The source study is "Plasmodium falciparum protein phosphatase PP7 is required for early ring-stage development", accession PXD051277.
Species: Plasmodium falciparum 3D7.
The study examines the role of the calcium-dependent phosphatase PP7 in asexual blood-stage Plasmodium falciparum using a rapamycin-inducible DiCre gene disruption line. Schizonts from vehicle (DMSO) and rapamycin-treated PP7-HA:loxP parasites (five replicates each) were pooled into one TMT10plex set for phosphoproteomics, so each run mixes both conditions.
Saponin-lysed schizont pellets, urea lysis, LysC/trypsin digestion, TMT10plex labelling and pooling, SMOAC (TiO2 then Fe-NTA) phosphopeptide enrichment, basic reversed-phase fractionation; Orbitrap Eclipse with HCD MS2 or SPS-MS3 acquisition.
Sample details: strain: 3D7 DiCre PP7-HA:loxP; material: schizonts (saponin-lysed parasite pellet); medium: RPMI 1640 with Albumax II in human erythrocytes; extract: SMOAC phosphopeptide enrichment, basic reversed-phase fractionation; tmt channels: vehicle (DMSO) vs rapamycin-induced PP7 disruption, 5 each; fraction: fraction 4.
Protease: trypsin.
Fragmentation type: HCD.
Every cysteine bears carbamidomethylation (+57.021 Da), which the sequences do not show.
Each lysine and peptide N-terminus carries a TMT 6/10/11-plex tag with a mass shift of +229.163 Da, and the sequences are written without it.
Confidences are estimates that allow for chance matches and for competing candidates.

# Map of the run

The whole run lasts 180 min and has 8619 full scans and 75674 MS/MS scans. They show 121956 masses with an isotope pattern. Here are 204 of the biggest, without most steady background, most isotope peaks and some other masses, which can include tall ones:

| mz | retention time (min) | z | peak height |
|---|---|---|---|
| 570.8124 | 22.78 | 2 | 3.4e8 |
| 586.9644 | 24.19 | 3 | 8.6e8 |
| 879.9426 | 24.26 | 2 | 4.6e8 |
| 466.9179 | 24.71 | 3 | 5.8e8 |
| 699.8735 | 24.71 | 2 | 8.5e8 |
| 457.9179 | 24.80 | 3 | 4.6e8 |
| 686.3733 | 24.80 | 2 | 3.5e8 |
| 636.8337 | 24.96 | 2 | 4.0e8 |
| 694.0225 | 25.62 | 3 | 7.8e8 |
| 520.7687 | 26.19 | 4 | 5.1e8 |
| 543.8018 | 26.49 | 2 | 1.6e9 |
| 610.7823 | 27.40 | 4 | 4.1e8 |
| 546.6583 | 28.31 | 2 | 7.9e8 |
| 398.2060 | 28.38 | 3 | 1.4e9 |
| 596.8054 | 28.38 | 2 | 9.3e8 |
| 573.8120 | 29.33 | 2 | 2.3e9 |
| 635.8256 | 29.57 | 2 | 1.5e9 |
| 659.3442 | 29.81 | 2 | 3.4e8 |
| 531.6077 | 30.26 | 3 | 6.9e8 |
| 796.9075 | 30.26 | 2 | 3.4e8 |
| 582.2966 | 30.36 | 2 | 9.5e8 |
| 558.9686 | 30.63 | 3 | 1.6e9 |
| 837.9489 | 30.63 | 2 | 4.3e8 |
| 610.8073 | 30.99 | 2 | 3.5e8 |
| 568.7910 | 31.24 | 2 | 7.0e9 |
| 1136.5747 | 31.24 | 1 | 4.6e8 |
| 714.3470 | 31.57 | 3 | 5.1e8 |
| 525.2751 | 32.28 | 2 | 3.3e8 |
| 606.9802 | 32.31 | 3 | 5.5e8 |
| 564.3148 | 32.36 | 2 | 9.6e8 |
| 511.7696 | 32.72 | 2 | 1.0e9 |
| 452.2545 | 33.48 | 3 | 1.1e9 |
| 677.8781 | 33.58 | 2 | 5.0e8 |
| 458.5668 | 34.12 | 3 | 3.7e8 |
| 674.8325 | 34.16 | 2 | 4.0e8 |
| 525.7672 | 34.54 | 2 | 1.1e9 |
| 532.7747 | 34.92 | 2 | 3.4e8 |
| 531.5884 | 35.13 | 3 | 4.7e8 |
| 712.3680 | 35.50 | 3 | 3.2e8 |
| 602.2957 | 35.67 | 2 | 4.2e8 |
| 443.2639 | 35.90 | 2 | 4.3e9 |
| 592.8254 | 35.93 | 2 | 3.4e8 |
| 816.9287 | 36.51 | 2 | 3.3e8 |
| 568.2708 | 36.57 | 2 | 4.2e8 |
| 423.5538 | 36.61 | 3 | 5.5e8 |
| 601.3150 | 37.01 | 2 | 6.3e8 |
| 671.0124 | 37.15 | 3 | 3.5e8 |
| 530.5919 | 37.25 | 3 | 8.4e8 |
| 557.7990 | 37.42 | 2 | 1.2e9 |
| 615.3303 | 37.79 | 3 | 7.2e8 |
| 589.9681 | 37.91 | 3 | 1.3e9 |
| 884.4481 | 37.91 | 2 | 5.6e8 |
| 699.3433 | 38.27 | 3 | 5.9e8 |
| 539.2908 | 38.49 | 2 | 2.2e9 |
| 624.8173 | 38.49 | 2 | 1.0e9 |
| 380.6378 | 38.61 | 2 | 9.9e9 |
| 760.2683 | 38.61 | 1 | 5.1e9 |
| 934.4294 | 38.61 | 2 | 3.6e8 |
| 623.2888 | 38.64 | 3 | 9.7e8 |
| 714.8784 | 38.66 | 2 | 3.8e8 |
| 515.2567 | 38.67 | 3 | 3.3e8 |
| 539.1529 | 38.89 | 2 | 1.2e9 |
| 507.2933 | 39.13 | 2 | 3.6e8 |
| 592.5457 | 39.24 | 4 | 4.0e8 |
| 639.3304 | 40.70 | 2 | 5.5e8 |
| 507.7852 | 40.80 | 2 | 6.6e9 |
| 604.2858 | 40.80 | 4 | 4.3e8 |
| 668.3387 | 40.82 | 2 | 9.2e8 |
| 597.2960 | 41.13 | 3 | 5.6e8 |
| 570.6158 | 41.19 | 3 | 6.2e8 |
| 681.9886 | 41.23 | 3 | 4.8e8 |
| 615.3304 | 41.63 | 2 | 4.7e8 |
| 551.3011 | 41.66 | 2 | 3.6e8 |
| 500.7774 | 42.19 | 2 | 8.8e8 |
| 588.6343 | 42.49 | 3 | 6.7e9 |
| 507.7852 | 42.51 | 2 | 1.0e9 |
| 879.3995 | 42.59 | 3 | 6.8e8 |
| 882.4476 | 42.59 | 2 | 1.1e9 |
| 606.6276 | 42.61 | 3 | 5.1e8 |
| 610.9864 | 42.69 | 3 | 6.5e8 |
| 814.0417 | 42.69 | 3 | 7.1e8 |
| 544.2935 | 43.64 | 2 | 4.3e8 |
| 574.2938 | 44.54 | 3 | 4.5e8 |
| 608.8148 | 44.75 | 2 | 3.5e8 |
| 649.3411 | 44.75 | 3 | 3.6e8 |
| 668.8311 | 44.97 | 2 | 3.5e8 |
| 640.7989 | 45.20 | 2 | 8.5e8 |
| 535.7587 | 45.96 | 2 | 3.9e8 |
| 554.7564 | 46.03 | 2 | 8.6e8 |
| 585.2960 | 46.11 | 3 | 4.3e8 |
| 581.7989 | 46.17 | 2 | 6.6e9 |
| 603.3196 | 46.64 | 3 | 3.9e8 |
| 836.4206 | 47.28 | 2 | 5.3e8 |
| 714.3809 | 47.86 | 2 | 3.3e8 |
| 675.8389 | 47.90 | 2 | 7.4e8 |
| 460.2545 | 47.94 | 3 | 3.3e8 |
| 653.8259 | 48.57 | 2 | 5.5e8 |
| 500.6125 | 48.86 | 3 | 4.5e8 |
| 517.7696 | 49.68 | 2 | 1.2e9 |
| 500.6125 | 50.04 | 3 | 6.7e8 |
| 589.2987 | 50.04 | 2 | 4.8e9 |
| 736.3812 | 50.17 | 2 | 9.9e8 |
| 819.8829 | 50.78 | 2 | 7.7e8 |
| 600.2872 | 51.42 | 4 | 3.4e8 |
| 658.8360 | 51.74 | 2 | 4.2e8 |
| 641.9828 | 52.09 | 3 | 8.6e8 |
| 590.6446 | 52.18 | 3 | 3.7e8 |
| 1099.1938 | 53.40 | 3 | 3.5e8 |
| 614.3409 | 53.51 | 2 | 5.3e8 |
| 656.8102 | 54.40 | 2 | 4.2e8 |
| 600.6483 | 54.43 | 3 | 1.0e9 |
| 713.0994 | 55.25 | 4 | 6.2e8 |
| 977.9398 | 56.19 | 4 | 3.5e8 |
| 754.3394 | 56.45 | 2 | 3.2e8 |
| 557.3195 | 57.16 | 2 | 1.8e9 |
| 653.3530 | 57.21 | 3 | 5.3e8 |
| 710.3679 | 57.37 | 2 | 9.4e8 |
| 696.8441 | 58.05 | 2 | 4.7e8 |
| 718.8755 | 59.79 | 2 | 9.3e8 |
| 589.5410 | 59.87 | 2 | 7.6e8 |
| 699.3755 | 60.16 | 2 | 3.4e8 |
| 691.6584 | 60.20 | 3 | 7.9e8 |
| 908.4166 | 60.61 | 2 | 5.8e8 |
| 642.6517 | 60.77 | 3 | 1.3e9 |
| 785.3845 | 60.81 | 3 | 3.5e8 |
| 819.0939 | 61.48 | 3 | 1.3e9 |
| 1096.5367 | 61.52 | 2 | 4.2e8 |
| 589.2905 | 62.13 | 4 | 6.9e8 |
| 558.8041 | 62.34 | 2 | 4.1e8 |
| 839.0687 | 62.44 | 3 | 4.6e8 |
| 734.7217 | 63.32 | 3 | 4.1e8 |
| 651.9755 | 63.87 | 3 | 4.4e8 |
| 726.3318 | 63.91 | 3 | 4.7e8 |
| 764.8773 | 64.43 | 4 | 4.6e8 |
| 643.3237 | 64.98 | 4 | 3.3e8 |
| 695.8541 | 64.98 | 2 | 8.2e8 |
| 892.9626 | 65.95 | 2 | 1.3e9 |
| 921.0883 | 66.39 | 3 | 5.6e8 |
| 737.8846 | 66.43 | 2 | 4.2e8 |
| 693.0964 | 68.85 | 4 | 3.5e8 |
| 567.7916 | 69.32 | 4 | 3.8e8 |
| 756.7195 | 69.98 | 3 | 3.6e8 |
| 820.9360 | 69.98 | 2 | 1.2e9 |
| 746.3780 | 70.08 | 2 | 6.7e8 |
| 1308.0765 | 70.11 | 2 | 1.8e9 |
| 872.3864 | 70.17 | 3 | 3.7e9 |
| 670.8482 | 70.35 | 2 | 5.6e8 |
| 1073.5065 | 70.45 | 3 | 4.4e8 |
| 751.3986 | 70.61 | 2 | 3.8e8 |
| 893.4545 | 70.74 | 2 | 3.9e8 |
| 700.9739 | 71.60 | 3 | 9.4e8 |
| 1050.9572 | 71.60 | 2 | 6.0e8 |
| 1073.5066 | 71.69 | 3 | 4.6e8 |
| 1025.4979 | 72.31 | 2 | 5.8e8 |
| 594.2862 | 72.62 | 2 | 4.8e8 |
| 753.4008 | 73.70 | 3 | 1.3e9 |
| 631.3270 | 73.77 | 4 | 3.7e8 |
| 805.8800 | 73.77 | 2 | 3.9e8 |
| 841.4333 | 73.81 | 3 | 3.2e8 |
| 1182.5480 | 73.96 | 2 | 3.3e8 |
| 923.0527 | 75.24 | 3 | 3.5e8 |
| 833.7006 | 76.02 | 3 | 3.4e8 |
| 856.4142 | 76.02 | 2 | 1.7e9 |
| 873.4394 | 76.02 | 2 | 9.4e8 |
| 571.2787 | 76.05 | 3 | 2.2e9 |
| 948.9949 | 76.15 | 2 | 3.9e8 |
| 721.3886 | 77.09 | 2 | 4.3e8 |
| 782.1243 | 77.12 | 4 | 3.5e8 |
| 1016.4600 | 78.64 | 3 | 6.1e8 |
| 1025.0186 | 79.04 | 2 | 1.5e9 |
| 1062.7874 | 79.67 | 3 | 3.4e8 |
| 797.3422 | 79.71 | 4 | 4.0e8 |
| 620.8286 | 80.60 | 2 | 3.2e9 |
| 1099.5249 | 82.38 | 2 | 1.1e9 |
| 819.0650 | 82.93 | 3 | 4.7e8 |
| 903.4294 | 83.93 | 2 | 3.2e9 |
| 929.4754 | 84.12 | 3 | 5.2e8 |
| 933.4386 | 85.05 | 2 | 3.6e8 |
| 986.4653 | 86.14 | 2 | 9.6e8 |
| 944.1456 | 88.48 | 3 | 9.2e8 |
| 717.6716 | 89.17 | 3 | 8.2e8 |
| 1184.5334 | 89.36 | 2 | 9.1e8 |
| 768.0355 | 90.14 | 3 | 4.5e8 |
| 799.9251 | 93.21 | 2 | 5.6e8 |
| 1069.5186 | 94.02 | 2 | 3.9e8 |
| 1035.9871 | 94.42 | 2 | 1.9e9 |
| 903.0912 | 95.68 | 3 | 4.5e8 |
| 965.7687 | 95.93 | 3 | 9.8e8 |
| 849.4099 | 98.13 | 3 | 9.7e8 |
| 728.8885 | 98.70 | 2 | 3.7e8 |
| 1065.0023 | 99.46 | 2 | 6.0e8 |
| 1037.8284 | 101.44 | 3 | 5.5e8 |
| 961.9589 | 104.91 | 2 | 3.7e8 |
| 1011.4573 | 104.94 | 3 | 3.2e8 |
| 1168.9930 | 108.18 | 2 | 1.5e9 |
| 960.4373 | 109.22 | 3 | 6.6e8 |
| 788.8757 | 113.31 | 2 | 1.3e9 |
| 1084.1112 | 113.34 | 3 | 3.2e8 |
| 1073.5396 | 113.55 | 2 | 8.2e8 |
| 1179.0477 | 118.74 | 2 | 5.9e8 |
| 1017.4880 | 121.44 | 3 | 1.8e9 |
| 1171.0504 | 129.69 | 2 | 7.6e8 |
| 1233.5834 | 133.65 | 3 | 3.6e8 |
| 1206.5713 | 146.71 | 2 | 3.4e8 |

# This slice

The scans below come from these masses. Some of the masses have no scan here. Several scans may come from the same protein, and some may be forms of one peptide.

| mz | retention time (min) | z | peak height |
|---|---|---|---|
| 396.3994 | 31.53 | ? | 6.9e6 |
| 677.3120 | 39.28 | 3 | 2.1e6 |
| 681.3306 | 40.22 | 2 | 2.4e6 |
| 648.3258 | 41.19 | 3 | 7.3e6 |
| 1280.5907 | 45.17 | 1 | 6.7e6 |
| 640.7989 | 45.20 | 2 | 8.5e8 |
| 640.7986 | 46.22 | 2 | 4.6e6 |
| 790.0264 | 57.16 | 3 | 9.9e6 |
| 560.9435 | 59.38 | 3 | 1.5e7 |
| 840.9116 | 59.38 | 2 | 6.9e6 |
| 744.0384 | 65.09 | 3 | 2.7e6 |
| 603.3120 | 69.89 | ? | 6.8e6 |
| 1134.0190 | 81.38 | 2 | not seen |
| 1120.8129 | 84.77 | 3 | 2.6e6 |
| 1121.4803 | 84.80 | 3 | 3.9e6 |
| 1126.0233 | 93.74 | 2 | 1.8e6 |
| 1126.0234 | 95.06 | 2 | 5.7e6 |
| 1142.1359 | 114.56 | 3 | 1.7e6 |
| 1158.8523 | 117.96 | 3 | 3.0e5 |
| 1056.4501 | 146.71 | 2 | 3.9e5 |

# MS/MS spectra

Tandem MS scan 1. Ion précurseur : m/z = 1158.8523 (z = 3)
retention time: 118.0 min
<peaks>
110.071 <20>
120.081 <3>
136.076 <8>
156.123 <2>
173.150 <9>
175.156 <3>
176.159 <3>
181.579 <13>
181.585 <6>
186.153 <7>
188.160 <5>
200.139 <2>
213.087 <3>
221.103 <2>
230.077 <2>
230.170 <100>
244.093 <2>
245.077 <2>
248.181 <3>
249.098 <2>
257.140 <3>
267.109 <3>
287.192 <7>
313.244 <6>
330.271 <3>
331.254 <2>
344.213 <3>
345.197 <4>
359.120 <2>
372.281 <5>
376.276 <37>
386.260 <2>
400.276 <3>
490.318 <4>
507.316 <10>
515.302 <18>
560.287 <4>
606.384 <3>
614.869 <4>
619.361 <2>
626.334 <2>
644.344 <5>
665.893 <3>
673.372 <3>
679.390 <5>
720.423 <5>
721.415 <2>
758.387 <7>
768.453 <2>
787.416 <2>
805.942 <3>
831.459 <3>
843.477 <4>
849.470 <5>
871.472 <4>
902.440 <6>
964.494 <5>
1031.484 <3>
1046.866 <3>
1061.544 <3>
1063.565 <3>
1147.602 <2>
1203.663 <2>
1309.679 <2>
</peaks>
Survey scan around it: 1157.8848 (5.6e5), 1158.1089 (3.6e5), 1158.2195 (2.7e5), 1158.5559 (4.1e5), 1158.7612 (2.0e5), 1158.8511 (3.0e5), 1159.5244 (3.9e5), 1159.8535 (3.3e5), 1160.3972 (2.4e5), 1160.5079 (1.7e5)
Ranking:
- GIDENIKETS(ph)TCT(ph)YT(ph)VDENVMK 10%
- GIDENIKET(ph)S(ph)TCTYT(ph)VDENVMK 10%
- GIDENIKETS(ph)T(ph)CTYT(ph)VDENVMK 10%
- GIDENIKET(ph)STCT(ph)YT(ph)VDENVMK 5%
The fragments leave the site open.
Identified fragments for the leading candidate: 136.076 (immonium Y), 230.170 (whole tag), 287.192 (b1), 359.120 (internal DEN), 372.281 (a2), 376.276 (y1), 400.276 (b2), 507.316 (y2), 515.302 (b3), 606.384 (y3), 614.869 (b7^2), 626.334 (b4-H2O), 644.344 (b4), 679.390 (b8^2), 720.423 (y4), 758.387 (b5), 831.459 (y5-H2O), 843.477 (a6), 849.470 (y5), 871.472 (b6), 964.494 (y6), 1063.565 (y7)

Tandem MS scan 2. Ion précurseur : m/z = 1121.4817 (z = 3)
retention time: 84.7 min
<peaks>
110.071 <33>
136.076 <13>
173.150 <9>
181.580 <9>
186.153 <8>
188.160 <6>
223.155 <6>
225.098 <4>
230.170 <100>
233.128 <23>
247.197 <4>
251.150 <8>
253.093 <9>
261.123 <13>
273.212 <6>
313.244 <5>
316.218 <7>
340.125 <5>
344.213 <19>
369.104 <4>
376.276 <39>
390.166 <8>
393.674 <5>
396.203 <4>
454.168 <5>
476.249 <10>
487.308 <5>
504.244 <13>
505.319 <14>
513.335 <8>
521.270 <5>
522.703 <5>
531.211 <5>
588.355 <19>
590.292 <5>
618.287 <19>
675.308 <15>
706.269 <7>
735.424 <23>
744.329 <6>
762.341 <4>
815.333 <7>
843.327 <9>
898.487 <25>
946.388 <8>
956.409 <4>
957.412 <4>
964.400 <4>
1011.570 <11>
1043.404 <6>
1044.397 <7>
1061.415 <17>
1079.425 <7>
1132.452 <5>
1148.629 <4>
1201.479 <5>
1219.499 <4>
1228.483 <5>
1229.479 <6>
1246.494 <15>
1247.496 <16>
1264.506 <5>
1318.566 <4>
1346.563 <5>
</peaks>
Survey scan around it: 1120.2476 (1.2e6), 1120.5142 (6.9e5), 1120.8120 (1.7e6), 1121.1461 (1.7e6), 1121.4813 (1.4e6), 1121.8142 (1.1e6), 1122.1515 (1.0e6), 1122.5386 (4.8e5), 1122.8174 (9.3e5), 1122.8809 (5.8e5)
Ranking:
- NCNGSSDDANVPYENS(ph)DHLYFM(ox)EK as its M+2 isotope 30%
- NCNGSS(ph)DDANVPYENSDHLYFM(ox)EK as its M+2 isotope 25%
- NCNGSSDDANVPYENSDHLY(ph)FM(ox)EK as its M+2 isotope 20%
- NCNGSSDDANVPY(ph)ENSDHLYFM(ox)EK as its M+2 isotope 10%
The fragments leave the site open.
Identified fragments for the leading candidate: 110.071 (immonium H), 136.076 (immonium Y), 223.155 (internal HL-CO), 225.098 (internal DH-CO), 230.170 (whole tag), 233.128 (internal PY-CO), 251.150 (internal HL), 253.093 (internal DH), 261.123 (internal PY), 316.218 (a1), 344.213 (b1), 376.276 (y1), 390.166 (internal PYE), 476.249 (a2), 487.308 (y2-H2O), 504.244 (b2), 505.319 (y2), 588.355 (y3-CH4SO), 590.292 (a3), 618.287 (b3), 675.308 (b4), 735.424 (y4-CH4SO), 744.329 (b5-H2O), 762.341 (b5), 898.487 (y5-CH4SO), 946.388 (b7-H2O), 964.400 (b7), 1011.570 (y6-CH4SO), 1061.415 (b8-H2O), 1079.425 (b8), 1132.452 (b9-H2O), 1148.629 (y7-CH4SO), 1246.494 (b10-H2O), 1247.496 (b10-H2O+i), 1264.506 (b10)

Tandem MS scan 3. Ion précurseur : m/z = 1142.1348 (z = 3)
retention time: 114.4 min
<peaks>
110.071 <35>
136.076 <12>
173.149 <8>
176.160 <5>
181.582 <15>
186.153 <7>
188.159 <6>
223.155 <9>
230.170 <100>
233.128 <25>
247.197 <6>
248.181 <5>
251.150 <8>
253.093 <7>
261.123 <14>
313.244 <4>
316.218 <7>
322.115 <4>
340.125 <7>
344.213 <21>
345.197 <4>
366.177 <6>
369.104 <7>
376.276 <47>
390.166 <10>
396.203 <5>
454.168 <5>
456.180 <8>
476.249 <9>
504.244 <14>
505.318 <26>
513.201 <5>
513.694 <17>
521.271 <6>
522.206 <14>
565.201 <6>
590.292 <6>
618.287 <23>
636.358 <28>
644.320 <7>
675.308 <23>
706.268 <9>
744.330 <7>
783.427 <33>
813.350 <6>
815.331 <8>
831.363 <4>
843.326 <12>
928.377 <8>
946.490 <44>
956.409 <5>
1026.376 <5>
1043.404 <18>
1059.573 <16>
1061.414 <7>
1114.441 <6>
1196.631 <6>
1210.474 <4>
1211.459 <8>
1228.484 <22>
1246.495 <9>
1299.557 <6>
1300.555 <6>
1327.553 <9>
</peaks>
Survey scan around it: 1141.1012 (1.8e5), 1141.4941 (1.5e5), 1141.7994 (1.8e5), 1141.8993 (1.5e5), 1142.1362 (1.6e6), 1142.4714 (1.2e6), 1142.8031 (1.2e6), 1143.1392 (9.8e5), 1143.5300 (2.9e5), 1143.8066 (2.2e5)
Ranking:
- NCNGS(ph)SDDANVPY(ph)ENSDHLYFMEK 40%
- NCNGSS(ph)DDANVPY(ph)ENSDHLYFMEK 30%
- NCNGS(ph)SDDANVPYENS(ph)DHLYFMEK 15%
- NCNGSS(ph)DDANVPYENS(ph)DHLYFMEK 10%
The fragments leave the site open.
Identified fragments for the leading candidate: 110.071 (immonium H), 136.076 (immonium Y), 223.155 (internal HL-CO), 230.170 (whole tag), 251.150 (internal HL), 253.093 (internal DH), 316.218 (a1), 322.115 (internal SDH-H2O), 340.125 (internal SDH), 344.213 (b1), 366.177 (internal DHL), 376.276 (y1), 454.168 (internal NSDH), 476.249 (a2), 504.244 (b2), 505.318 (y2), 590.292 (a3), 618.287 (b3), 636.358 (y3), 675.308 (b4), 744.330 (b5-H3PO4), 783.427 (y4), 831.363 (b6-H3PO4), 946.490 (y5), 1059.573 (y6), 1061.414 (b8-H3PO4), 1196.631 (y7), 1246.495 (b10-H3PO4)

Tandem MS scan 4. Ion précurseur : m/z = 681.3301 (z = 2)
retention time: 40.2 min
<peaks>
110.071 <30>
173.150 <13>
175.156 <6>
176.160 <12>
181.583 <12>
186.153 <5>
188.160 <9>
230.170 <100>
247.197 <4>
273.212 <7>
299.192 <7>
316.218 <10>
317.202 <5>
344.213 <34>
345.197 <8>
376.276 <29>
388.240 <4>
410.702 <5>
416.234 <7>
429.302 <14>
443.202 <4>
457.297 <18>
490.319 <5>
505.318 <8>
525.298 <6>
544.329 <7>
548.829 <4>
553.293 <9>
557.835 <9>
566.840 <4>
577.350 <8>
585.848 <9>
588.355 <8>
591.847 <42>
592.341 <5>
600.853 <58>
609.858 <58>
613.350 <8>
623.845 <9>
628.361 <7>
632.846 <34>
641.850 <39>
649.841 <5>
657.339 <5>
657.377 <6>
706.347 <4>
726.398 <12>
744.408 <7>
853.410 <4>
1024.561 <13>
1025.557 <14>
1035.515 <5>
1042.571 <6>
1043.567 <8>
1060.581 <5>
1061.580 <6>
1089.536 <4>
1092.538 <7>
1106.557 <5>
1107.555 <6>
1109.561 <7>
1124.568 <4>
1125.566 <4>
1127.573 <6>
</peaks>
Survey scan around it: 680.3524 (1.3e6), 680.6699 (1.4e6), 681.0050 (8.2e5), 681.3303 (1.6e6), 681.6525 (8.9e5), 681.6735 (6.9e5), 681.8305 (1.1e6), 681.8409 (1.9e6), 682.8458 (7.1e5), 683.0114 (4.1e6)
Ranking:
- S(ph)LCDSNK 55%
- SLCDS(ph)NK 30%
The fragments leave the site open.
Identified fragments for the leading candidate: 230.170 (whole tag), 376.276 (y1), 490.319 (y2), 577.350 (y3)

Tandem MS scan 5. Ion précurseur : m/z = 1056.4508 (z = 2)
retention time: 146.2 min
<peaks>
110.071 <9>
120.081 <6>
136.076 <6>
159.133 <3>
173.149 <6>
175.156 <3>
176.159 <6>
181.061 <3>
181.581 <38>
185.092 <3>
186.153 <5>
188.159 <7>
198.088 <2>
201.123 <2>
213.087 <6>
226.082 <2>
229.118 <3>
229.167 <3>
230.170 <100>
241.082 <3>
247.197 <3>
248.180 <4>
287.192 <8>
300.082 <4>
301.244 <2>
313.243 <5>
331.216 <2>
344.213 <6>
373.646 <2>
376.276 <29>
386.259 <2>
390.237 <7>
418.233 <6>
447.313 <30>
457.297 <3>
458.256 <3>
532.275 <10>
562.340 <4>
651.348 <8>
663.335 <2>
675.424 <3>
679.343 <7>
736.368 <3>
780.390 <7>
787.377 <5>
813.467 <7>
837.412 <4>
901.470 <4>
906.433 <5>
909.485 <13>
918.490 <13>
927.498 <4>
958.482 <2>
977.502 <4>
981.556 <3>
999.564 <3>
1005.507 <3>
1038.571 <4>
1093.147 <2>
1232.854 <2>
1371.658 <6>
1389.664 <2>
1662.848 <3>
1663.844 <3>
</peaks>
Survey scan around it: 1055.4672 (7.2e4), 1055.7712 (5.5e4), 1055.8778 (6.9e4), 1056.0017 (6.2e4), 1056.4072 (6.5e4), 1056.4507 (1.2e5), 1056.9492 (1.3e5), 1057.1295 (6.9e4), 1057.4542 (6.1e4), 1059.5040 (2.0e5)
Ranking:
- GMNFTGS(ph)VS(ph)S(ph)LDAK 98%
Identified fragments: 120.081 (immonium F), 230.170 (whole tag), 287.192 (b1), 376.276 (y1), 390.237 (a2), 418.233 (b2), 447.313 (y2), 532.275 (b3), 562.340 (y3), 651.348 (a4), 675.424 (y4), 679.343 (b4), 780.390 (b5), 837.412 (b6), 906.433 (b7-H3PO4), 1005.507 (b8-H3PO4)

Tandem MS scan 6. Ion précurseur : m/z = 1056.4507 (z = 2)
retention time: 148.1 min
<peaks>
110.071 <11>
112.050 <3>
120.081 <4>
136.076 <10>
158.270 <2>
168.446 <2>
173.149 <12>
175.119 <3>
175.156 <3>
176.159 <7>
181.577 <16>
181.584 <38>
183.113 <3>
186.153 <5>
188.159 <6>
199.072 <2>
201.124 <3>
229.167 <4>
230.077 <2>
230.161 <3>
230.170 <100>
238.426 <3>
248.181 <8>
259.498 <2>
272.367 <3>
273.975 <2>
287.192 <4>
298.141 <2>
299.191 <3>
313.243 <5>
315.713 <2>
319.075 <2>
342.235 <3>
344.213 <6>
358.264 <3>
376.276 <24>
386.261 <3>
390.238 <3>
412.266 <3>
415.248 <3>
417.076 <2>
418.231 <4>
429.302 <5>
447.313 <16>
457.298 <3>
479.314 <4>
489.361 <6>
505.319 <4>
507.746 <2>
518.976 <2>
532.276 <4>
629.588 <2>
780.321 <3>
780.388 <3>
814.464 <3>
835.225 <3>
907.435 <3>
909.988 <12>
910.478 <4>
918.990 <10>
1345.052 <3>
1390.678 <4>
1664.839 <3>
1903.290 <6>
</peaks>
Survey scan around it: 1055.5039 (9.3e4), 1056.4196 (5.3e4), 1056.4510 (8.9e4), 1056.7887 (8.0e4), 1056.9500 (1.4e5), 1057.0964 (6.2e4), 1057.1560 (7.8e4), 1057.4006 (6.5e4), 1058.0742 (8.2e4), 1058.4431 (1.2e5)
The same precursor as scan 5, but 2 min later. Recurring here: scan 5's b1, b2, b3, b5, y1 and y2.
Ranking:
- GMNFTGS(ph)VS(ph)S(ph)LDAK 50%
- GMNFT(ph)GSVS(ph)S(ph)LDAK 5%
The fragments leave the site open.
Identified fragments for the leading candidate: 120.081 (immonium F), 230.170 (whole tag), 287.192 (b1), 358.264 (y1-H2O), 376.276 (y1), 390.238 (a2), 418.231 (b2), 429.302 (y2-H2O), 447.313 (y2), 532.276 (b3), 780.388 (b5)

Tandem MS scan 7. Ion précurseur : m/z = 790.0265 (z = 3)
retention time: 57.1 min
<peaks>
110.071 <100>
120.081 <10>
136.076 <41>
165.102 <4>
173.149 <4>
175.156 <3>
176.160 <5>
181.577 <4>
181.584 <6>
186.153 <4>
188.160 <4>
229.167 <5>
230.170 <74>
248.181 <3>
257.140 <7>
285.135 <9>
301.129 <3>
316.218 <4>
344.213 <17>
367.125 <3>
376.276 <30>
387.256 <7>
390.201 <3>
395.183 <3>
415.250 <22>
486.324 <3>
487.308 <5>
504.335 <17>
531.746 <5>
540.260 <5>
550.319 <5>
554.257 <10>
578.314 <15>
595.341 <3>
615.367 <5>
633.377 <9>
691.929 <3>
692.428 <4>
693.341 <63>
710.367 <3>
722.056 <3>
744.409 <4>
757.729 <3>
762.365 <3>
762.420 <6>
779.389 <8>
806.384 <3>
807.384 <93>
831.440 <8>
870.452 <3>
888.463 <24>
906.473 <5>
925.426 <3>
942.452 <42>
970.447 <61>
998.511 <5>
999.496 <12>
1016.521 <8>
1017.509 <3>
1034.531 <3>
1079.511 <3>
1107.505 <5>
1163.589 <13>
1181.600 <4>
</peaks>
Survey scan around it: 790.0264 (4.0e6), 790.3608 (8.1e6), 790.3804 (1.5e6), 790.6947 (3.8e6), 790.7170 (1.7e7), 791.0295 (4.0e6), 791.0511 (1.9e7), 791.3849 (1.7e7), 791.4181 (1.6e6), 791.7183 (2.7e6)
Ranking:
- NAYDNYHFQGS(ph)EEQK 99%
Identified fragments: 110.071 (immonium H), 120.081 (immonium F), 136.076 (immonium Y), 230.170 (whole tag), 257.140 (internal HF-CO), 285.135 (internal HF), 301.129 (internal YH), 316.218 (a1), 344.213 (b1), 376.276 (y1), 387.256 (a2), 415.250 (b2), 486.324 (y2-H2O), 487.308 (y2-NH3), 504.335 (y2), 550.319 (a3), 554.257 (b7^2), 578.314 (b3), 615.367 (y3-H2O), 633.377 (y3), 693.341 (b4), 744.409 (y4-H2O), 762.420 (y4), 779.389 (a5), 807.384 (b5), 831.440 (y5-H3PO4), 888.463 (y6-H3PO4), 942.452 (a6), 970.447 (b6), 1016.521 (y7-H3PO4), 1079.511 (a7), 1107.505 (b7), 1163.589 (y8-H3PO4)

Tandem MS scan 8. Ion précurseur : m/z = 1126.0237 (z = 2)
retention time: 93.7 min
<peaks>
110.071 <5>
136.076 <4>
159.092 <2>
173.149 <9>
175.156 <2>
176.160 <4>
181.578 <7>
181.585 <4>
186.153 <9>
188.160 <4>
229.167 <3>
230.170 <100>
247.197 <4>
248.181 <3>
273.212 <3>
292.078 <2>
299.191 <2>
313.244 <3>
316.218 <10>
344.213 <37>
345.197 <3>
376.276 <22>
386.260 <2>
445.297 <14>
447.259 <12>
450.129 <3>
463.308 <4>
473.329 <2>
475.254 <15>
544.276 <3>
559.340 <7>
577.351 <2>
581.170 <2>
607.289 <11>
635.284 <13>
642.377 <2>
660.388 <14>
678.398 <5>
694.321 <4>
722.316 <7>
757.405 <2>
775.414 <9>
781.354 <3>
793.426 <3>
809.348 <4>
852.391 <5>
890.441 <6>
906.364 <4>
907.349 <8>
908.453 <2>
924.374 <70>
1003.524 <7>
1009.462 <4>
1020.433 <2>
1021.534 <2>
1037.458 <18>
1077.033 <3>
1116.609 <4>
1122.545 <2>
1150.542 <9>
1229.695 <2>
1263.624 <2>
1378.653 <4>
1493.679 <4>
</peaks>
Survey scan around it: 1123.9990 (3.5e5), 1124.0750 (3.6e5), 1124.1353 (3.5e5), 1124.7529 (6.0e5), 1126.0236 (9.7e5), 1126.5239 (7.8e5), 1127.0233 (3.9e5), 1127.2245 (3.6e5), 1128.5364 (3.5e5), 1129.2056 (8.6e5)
Ranking:
- NMCSSDIILDDT(ph)NSK 75%
- NMCSSDIILDDTNS(ph)K 20%
The fragments leave the site open.
Identified fragments for the leading candidate: 230.170 (whole tag), 292.078 (internal MC), 316.218 (a1), 344.213 (b1), 376.276 (y1), 445.297 (y2-H2O), 447.259 (a2), 450.129 (internal CSSD), 463.308 (y2), 475.254 (b2), 559.340 (y3-H2O), 577.351 (y3), 607.289 (a3), 635.284 (b3), 660.388 (y4-H3PO4), 694.321 (a4), 722.316 (b4), 775.414 (y5-H3PO4), 781.354 (a5), 809.348 (b5), 890.441 (y6-H3PO4), 906.364 (b6-H2O), 907.349 (b6-NH3), 924.374 (b6), 1003.524 (y7-H3PO4), 1009.462 (a7), 1020.433 (b7-NH3), 1037.458 (b7), 1077.033 (parent-H3PO4^2), 1116.609 (y8-H3PO4), 1122.545 (a8), 1150.542 (b8), 1229.695 (y9-H3PO4), 1263.624 (b9), 1378.653 (b10), 1493.679 (b11)

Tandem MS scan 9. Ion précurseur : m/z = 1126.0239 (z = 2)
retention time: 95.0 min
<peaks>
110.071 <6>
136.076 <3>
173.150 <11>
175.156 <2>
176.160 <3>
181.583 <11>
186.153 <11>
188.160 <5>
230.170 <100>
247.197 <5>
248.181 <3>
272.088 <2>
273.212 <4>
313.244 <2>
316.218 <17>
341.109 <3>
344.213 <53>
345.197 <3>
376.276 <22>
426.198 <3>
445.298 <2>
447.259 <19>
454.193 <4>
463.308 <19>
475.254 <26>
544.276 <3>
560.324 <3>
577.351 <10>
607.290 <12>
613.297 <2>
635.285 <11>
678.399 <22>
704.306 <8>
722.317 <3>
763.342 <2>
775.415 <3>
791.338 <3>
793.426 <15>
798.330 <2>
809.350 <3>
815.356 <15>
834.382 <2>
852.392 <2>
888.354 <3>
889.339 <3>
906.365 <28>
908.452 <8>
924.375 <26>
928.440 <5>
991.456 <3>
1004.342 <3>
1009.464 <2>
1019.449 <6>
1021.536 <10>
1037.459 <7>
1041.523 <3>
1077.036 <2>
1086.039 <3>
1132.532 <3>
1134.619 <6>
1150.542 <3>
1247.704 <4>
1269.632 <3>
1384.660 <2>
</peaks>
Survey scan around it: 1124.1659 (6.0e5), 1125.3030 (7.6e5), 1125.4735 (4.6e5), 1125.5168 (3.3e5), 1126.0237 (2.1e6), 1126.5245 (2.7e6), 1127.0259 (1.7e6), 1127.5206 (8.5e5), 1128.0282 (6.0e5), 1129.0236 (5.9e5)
Ranking:
- NMCSS(ph)DIILDDTNSK 90%
- NMCS(ph)SDIILDDTNSK 10%
The fragments leave the site open.
Identified fragments for the leading candidate: 230.170 (whole tag), 316.218 (a1), 344.213 (b1), 376.276 (y1), 445.298 (y2-H2O), 447.259 (a2), 463.308 (y2), 475.254 (b2), 560.324 (y3-NH3), 577.351 (y3), 607.290 (a3), 635.285 (b3), 678.399 (y4), 704.306 (b4-H2O), 722.317 (b4), 775.415 (y5-H2O), 791.338 (b5-H3PO4), 793.426 (y5), 906.365 (b6-H3PO4), 908.452 (y6), 1004.342 (b6), 1019.449 (b7-H3PO4), 1021.536 (y7), 1077.036 (parent-H3PO4^2), 1132.532 (b8-H3PO4), 1134.619 (y8), 1247.704 (y9)

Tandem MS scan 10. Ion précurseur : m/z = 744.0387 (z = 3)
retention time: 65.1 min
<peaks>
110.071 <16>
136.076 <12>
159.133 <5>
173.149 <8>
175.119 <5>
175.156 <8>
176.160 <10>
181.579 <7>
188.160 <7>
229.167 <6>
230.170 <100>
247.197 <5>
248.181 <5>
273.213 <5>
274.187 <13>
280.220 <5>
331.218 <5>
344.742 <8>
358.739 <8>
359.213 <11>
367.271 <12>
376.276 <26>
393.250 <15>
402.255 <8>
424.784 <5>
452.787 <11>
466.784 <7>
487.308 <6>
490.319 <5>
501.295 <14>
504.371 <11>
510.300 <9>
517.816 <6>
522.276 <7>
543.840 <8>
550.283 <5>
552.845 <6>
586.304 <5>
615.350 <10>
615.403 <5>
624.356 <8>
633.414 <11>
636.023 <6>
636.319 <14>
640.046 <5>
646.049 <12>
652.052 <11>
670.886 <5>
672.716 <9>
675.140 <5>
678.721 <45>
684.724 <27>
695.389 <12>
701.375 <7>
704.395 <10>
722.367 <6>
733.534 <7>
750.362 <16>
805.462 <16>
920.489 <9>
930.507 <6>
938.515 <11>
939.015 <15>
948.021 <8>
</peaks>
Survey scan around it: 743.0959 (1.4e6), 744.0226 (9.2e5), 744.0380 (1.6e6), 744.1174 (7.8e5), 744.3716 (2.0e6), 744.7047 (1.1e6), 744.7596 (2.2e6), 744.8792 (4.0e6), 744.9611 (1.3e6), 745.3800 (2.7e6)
Ranking:
- EYECNNGDNGDKK 55%
Identified fragments: 136.076 (immonium Y), 230.170 (whole tag), 331.218 (a1), 359.213 (b1), 367.271 (y2^2), 376.276 (y1), 424.784 (y3^2), 522.276 (b2), 701.375 (y9-H2O^2), 733.534 (y2)

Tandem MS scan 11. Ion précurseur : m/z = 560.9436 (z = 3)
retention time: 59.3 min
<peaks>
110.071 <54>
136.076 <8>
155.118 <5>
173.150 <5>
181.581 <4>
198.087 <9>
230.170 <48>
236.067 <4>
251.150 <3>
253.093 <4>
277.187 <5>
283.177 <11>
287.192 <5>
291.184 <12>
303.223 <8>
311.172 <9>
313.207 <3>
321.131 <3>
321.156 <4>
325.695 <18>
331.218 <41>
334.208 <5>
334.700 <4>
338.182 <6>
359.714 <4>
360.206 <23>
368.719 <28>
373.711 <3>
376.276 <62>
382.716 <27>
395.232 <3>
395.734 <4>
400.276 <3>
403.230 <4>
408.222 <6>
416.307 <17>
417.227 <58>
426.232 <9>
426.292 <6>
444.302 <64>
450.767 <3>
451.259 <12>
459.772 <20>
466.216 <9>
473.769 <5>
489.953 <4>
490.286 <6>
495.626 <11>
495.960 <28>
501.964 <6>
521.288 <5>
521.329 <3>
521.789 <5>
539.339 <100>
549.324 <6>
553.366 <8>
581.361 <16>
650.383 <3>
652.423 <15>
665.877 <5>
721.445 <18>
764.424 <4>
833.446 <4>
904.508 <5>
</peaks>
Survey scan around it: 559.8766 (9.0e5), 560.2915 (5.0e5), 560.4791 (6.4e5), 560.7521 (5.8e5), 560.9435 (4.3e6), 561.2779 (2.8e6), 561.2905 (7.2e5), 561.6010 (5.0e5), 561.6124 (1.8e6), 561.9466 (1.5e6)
Ranking:
- TIHS(ph)NS(ph)IYK 99%
Identified fragments: 110.071 (immonium H), 136.076 (immonium Y), 230.170 (whole tag), 251.150 (internal IH), 291.184 (b3^2), 303.223 (a1), 325.695 (b4-H3PO4^2), 331.218 (b1), 376.276 (y1), 382.716 (b5-H3PO4^2), 416.307 (a2), 426.292 (b2-H2O), 444.302 (b2), 466.216 (b6-H3PO4^2), 521.329 (y2-H2O), 539.339 (y2), 553.366 (a3), 581.361 (b3), 650.383 (b4-H3PO4), 652.423 (y3), 721.445 (y4-H3PO4), 764.424 (b5-H3PO4)

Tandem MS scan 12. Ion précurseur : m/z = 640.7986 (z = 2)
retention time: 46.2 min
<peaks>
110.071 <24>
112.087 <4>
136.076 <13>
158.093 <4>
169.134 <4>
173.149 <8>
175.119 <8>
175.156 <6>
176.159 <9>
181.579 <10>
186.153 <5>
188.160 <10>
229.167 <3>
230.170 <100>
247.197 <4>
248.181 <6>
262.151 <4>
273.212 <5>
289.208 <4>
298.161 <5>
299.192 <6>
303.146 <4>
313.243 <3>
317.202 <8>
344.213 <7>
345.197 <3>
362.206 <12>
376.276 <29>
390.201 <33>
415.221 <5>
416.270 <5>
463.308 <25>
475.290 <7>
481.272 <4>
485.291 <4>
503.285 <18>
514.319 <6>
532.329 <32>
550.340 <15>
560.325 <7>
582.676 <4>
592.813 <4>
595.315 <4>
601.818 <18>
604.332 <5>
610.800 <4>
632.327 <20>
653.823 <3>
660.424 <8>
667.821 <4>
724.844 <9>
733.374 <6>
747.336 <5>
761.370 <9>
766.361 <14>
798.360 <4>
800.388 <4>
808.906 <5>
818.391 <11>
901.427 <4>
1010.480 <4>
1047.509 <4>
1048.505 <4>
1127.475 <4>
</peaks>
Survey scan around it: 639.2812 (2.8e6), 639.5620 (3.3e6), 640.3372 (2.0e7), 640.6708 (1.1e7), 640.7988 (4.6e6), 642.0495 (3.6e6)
Ranking:
- SVSY(ph)ICSR 65%
- SVS(ph)YICSR 25%
The fragments leave the site open.
Identified fragments for the leading candidate: 112.087 (immonium R-NH3), 136.076 (immonium Y), 158.093 (y1-NH3), 175.119 (y1), 230.170 (whole tag), 262.151 (y2), 289.208 (a1), 317.202 (b1), 416.270 (b2), 485.291 (b3-H2O)

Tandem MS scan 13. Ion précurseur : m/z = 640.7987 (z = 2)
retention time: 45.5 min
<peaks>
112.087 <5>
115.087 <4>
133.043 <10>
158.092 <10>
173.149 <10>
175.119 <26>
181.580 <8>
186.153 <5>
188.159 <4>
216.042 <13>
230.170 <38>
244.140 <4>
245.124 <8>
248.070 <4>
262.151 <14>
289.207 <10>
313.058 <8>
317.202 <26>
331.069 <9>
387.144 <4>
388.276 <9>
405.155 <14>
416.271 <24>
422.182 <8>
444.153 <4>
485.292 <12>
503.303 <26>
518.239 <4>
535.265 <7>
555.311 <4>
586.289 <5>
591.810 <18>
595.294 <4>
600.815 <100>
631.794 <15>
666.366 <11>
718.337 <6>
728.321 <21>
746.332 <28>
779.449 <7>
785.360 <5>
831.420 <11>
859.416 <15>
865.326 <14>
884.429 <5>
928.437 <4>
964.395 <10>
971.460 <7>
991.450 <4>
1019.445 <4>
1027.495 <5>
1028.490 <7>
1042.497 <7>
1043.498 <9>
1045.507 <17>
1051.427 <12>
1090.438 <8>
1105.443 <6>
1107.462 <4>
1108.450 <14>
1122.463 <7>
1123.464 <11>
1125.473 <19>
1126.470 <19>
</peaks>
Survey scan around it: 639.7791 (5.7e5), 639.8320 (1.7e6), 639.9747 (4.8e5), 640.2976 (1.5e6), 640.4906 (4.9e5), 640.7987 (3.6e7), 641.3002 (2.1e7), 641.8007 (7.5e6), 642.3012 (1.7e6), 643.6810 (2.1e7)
Ranking:
- SVSY(ph)ICSR 99%
Identified fragments: 112.087 (immonium R-NH3), 133.043 (immonium C(cam)), 158.092 (y1-NH3), 175.119 (y1), 216.042 (immonium Y(ph)), 230.170 (whole tag), 244.140 (y2-H2O), 245.124 (y2-NH3), 248.070 (internal CS), 262.151 (y2), 289.207 (a1), 313.058 (internal SY(ph)-H2O), 317.202 (b1), 331.069 (internal SY(ph)), 388.276 (a2), 405.155 (y3-NH3), 416.271 (b2), 422.182 (y3), 444.153 (internal SY(ph)I), 485.292 (b3-H2O), 503.303 (b3), 518.239 (y4-NH3), 535.265 (y4), 591.810 (parent-H3PO4^2), 631.794 (parent-H2O^2), 718.337 (a4), 728.321 (b4-H2O), 746.332 (b4), 831.420 (a5), 859.416 (b5), 865.326 (y6), 964.395 (y7), 991.450 (a6), 1019.445 (b6)

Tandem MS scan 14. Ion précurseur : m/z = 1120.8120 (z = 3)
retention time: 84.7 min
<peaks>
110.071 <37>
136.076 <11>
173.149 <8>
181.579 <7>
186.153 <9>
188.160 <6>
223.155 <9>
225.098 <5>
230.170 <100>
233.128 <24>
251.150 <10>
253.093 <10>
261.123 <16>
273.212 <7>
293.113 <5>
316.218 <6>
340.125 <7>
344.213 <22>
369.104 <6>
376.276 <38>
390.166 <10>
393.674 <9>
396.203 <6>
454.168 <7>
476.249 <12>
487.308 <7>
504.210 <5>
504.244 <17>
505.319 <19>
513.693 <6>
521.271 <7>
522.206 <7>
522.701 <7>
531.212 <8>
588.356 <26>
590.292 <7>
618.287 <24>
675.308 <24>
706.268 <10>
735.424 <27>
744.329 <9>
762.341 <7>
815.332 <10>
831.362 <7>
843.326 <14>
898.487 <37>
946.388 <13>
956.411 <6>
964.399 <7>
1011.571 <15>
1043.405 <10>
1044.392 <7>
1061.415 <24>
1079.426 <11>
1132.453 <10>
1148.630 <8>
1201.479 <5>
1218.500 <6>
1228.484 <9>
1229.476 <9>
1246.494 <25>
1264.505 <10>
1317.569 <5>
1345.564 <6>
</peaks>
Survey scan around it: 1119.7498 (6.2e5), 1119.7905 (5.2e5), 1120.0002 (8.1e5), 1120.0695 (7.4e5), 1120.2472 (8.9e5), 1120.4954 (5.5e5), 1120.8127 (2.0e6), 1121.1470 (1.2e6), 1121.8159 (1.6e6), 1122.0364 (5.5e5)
Ranking:
- NCNGSS(ph)DDANVPYENSDHLYFM(ox)EK 80%
- NCNGSSDDANVPYENS(ph)DHLYFM(ox)EK 5%
- NCNGS(ph)SDDANVPYENSDHLYFM(ox)EK 5%
The fragments leave the site open.
Identified fragments for the leading candidate: 110.071 (immonium H), 136.076 (immonium Y), 230.170 (whole tag), 316.218 (a1), 340.125 (internal SDH), 344.213 (b1), 376.276 (y1), 390.166 (internal PYE), 454.168 (internal NSDH), 476.249 (a2), 487.308 (y2-H2O), 504.210 (internal PYEN), 504.244 (b2), 505.319 (y2), 588.356 (y3-CH4SO), 590.292 (a3), 618.287 (b3), 675.308 (b4), 706.268 (internal PYENSD), 735.424 (y4-CH4SO), 744.329 (b5-H2O), 762.341 (b5), 831.362 (b6-H3PO4), 898.487 (y5-CH4SO), 946.388 (b7-H3PO4), 1011.571 (y6-CH4SO), 1061.415 (b8-H3PO4), 1132.453 (b9-H3PO4), 1148.630 (y7-CH4SO), 1246.494 (b10-H3PO4), 1345.564 (b11-H3PO4)

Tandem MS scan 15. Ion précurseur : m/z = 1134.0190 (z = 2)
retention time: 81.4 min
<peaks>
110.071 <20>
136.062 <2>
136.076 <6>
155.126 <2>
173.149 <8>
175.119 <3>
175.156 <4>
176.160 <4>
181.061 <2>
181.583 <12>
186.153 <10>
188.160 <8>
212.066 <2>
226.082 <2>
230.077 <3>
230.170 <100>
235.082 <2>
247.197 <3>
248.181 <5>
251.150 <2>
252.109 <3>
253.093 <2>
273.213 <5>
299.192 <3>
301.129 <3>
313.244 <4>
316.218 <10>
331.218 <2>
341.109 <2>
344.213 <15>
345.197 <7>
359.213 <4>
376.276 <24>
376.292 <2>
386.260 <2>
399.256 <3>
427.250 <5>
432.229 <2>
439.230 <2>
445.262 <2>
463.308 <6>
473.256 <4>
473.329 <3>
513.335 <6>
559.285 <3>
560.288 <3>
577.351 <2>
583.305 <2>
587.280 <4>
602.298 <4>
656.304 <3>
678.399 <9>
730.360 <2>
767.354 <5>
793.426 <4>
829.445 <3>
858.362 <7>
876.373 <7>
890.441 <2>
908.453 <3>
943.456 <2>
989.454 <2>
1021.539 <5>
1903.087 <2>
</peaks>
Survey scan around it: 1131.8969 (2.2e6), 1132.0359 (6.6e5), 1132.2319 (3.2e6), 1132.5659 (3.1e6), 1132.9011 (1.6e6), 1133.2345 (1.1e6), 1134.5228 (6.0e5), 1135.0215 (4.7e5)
Relative to scan 9, the neutral mass is about 15.99 Da heavier. Shared peaks include scan 9's b1, y1, y2, y3, y4, y5, y6 and y7.
Ranking:
- NM(ox)CSS(ph)DIILDDTNSK 60%
- NM(ox)CS(ph)SDIILDDTNSK 35%
The fragments leave the site open.
Identified fragments for the leading candidate: 230.170 (whole tag), 316.218 (a1), 344.213 (b1), 376.276 (y1), 427.250 (b2-CH4SO), 463.308 (y2), 577.351 (y3), 587.280 (b3-CH4SO), 678.399 (y4), 793.426 (y5), 890.441 (y6-H2O), 908.453 (y6), 1021.539 (y7)

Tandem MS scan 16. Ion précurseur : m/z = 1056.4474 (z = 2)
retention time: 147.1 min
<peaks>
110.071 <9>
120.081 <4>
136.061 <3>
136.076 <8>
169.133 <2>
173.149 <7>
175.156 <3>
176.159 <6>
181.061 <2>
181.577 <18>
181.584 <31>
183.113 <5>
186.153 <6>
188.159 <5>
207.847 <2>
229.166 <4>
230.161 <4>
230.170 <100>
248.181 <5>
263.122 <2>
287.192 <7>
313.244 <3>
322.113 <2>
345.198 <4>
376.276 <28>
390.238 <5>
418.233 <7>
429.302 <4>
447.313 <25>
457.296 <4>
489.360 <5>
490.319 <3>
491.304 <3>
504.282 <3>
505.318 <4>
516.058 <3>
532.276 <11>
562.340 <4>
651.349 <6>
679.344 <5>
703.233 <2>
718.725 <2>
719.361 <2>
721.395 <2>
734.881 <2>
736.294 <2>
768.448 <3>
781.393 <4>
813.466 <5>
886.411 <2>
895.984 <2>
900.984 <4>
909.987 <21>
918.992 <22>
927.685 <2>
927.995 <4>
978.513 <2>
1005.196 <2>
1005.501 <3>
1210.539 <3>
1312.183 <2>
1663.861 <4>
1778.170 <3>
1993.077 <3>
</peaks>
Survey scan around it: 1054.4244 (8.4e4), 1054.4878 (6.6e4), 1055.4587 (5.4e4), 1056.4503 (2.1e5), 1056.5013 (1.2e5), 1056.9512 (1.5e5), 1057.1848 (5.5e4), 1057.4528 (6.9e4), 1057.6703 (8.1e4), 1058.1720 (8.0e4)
The same precursor as scan 5. A modification may sit on another residue here, which would move the fragments between the two sites. The peaks in common include that scan's b1, b2, b3, b4, y1, y2 and y3.
Ranking:
- GMNFT(ph)GSVS(ph)S(ph)LDAK 60%
- GMNFTGS(ph)VS(ph)S(ph)LDAK 30%
The fragments leave the site open.
Identified fragments for the leading candidate: 120.081 (immonium F), 230.170 (whole tag), 287.192 (b1), 376.276 (y1), 390.238 (a2), 418.233 (b2), 429.302 (y2-H2O), 447.313 (y2), 504.282 (a3), 532.276 (b3), 562.340 (y3), 651.349 (a4), 679.344 (b4), 1005.501 (b8-H3PO4)

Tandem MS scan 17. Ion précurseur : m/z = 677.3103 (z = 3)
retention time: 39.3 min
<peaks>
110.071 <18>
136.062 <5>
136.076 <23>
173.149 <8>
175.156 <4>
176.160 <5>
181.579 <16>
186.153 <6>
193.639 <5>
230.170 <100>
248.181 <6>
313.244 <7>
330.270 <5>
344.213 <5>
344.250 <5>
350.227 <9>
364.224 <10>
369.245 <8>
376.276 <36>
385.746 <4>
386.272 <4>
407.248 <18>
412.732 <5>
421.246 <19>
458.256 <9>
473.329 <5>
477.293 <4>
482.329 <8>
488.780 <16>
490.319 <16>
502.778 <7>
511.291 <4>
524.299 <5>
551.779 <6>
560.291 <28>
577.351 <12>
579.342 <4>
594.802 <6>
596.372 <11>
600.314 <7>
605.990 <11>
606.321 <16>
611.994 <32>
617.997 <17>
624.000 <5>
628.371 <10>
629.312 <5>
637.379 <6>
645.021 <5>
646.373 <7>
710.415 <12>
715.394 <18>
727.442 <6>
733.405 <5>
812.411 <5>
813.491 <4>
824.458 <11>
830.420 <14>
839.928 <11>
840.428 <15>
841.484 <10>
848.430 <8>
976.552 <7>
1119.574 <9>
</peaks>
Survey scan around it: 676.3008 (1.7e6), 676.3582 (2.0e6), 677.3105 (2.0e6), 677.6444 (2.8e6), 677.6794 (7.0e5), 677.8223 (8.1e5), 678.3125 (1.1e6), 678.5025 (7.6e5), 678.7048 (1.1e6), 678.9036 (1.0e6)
Ranking:
- RINNNYDS(ph)S(ph)SNK 90%
- RINNNYDS(ph)SS(ph)NK 10%
The fragments leave the site open.
Identified fragments for the leading candidate: 136.076 (immonium Y), 193.639 (b1^2), 230.170 (whole tag), 364.224 (b4^2), 376.276 (y1), 386.272 (b1), 412.732 (b5-NH3^2), 421.246 (b5^2), 482.329 (b2-NH3), 490.319 (y2), 502.778 (b6^2), 551.779 (b7-NH3^2), 560.291 (b7^2), 577.351 (y3), 594.802 (b8-H3PO4^2), 596.372 (b3-NH3), 646.373 (y4-H3PO4), 710.415 (b4-NH3), 727.442 (b4), 813.491 (a5), 824.458 (b5-NH3), 841.484 (b5), 1119.574 (b7)

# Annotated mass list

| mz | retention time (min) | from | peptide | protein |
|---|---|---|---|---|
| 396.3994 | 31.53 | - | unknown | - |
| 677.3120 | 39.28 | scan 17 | RINNNYDS(ph)S(ph)SNK (site uncertain) | AP2 domain transcription factor (C6KSN9) |
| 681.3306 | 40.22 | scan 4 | S(ph)LCDSNK (site uncertain) | AP2 domain transcription factor (C6KSN9) |
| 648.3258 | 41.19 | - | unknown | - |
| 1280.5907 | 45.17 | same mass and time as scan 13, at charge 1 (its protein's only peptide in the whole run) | SVSY(ph)ICSR | Glycogen synthase kinase 3 (O77344) (rests on one peptide) |
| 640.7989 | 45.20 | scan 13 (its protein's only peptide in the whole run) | SVSY(ph)ICSR | Glycogen synthase kinase 3 (O77344) (rests on one peptide) |
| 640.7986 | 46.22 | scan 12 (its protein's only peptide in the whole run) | SVSY(ph)ICSR (site uncertain) | Glycogen synthase kinase 3 (O77344) (rests on one peptide) |
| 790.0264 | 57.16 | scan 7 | NAYDNYHFQGS(ph)EEQK | CG2-related protein, putative (A0A144A1B9) |
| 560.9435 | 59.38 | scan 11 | TIHS(ph)NS(ph)IYK | AP2 domain transcription factor (C6KSN9) |
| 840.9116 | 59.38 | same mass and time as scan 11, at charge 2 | TIHS(ph)NS(ph)IYK | AP2 domain transcription factor (C6KSN9) |
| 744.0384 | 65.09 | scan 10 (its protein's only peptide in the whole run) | EYECNNGDNGDKK (uncertain) | Erythrocyte membrane protein 1 varPAM (Q6B533), if the peptide is right (rests on one peptide) |
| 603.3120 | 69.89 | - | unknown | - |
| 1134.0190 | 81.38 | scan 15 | NM(ox)CSS(ph)DIILDDTNSK (site uncertain) | AP2 domain transcription factor (C6KSN9) |
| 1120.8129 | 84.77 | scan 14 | NCNGSS(ph)DDANVPYENSDHLYFM(ox)EK (site uncertain) | AP2 domain transcription factor (C6KSN9) |
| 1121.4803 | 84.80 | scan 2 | NCNGSSDDANVPYENS(ph)DHLYFM(ox)EK as its M+2 isotope (site uncertain) | AP2 domain transcription factor (C6KSN9) |
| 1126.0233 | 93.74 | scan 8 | NMCSSDIILDDT(ph)NSK (site uncertain) | AP2 domain transcription factor (C6KSN9) |
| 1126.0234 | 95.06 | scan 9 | NMCSS(ph)DIILDDTNSK (site uncertain) | AP2 domain transcription factor (C6KSN9) |
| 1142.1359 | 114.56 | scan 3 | NCNGS(ph)SDDANVPY(ph)ENSDHLYFMEK (site uncertain) | AP2 domain transcription factor (C6KSN9) |
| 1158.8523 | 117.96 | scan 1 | GIDENIKETS(ph)TCT(ph)YT(ph)VDENVMK (only a guess) | AP2 domain transcription factor (C6KSN9), if the peptide is right |
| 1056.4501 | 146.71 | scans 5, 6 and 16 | GMNFTGS(ph)VS(ph)S(ph)LDAK | AP2 domain transcription factor (C6KSN9) |

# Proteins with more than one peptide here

- Scans 2, 3, 4, 5, 8, 9, 11, 14, 15, 16 and 17: 6 peptides of AP2 domain transcription factor (PF3D7_0604100, C6KSN9). These scans cover residues 29-50, 738-749, 769-782 and 1828-1860 of its 1979 residues. Scans 1 and 6 may belong here too.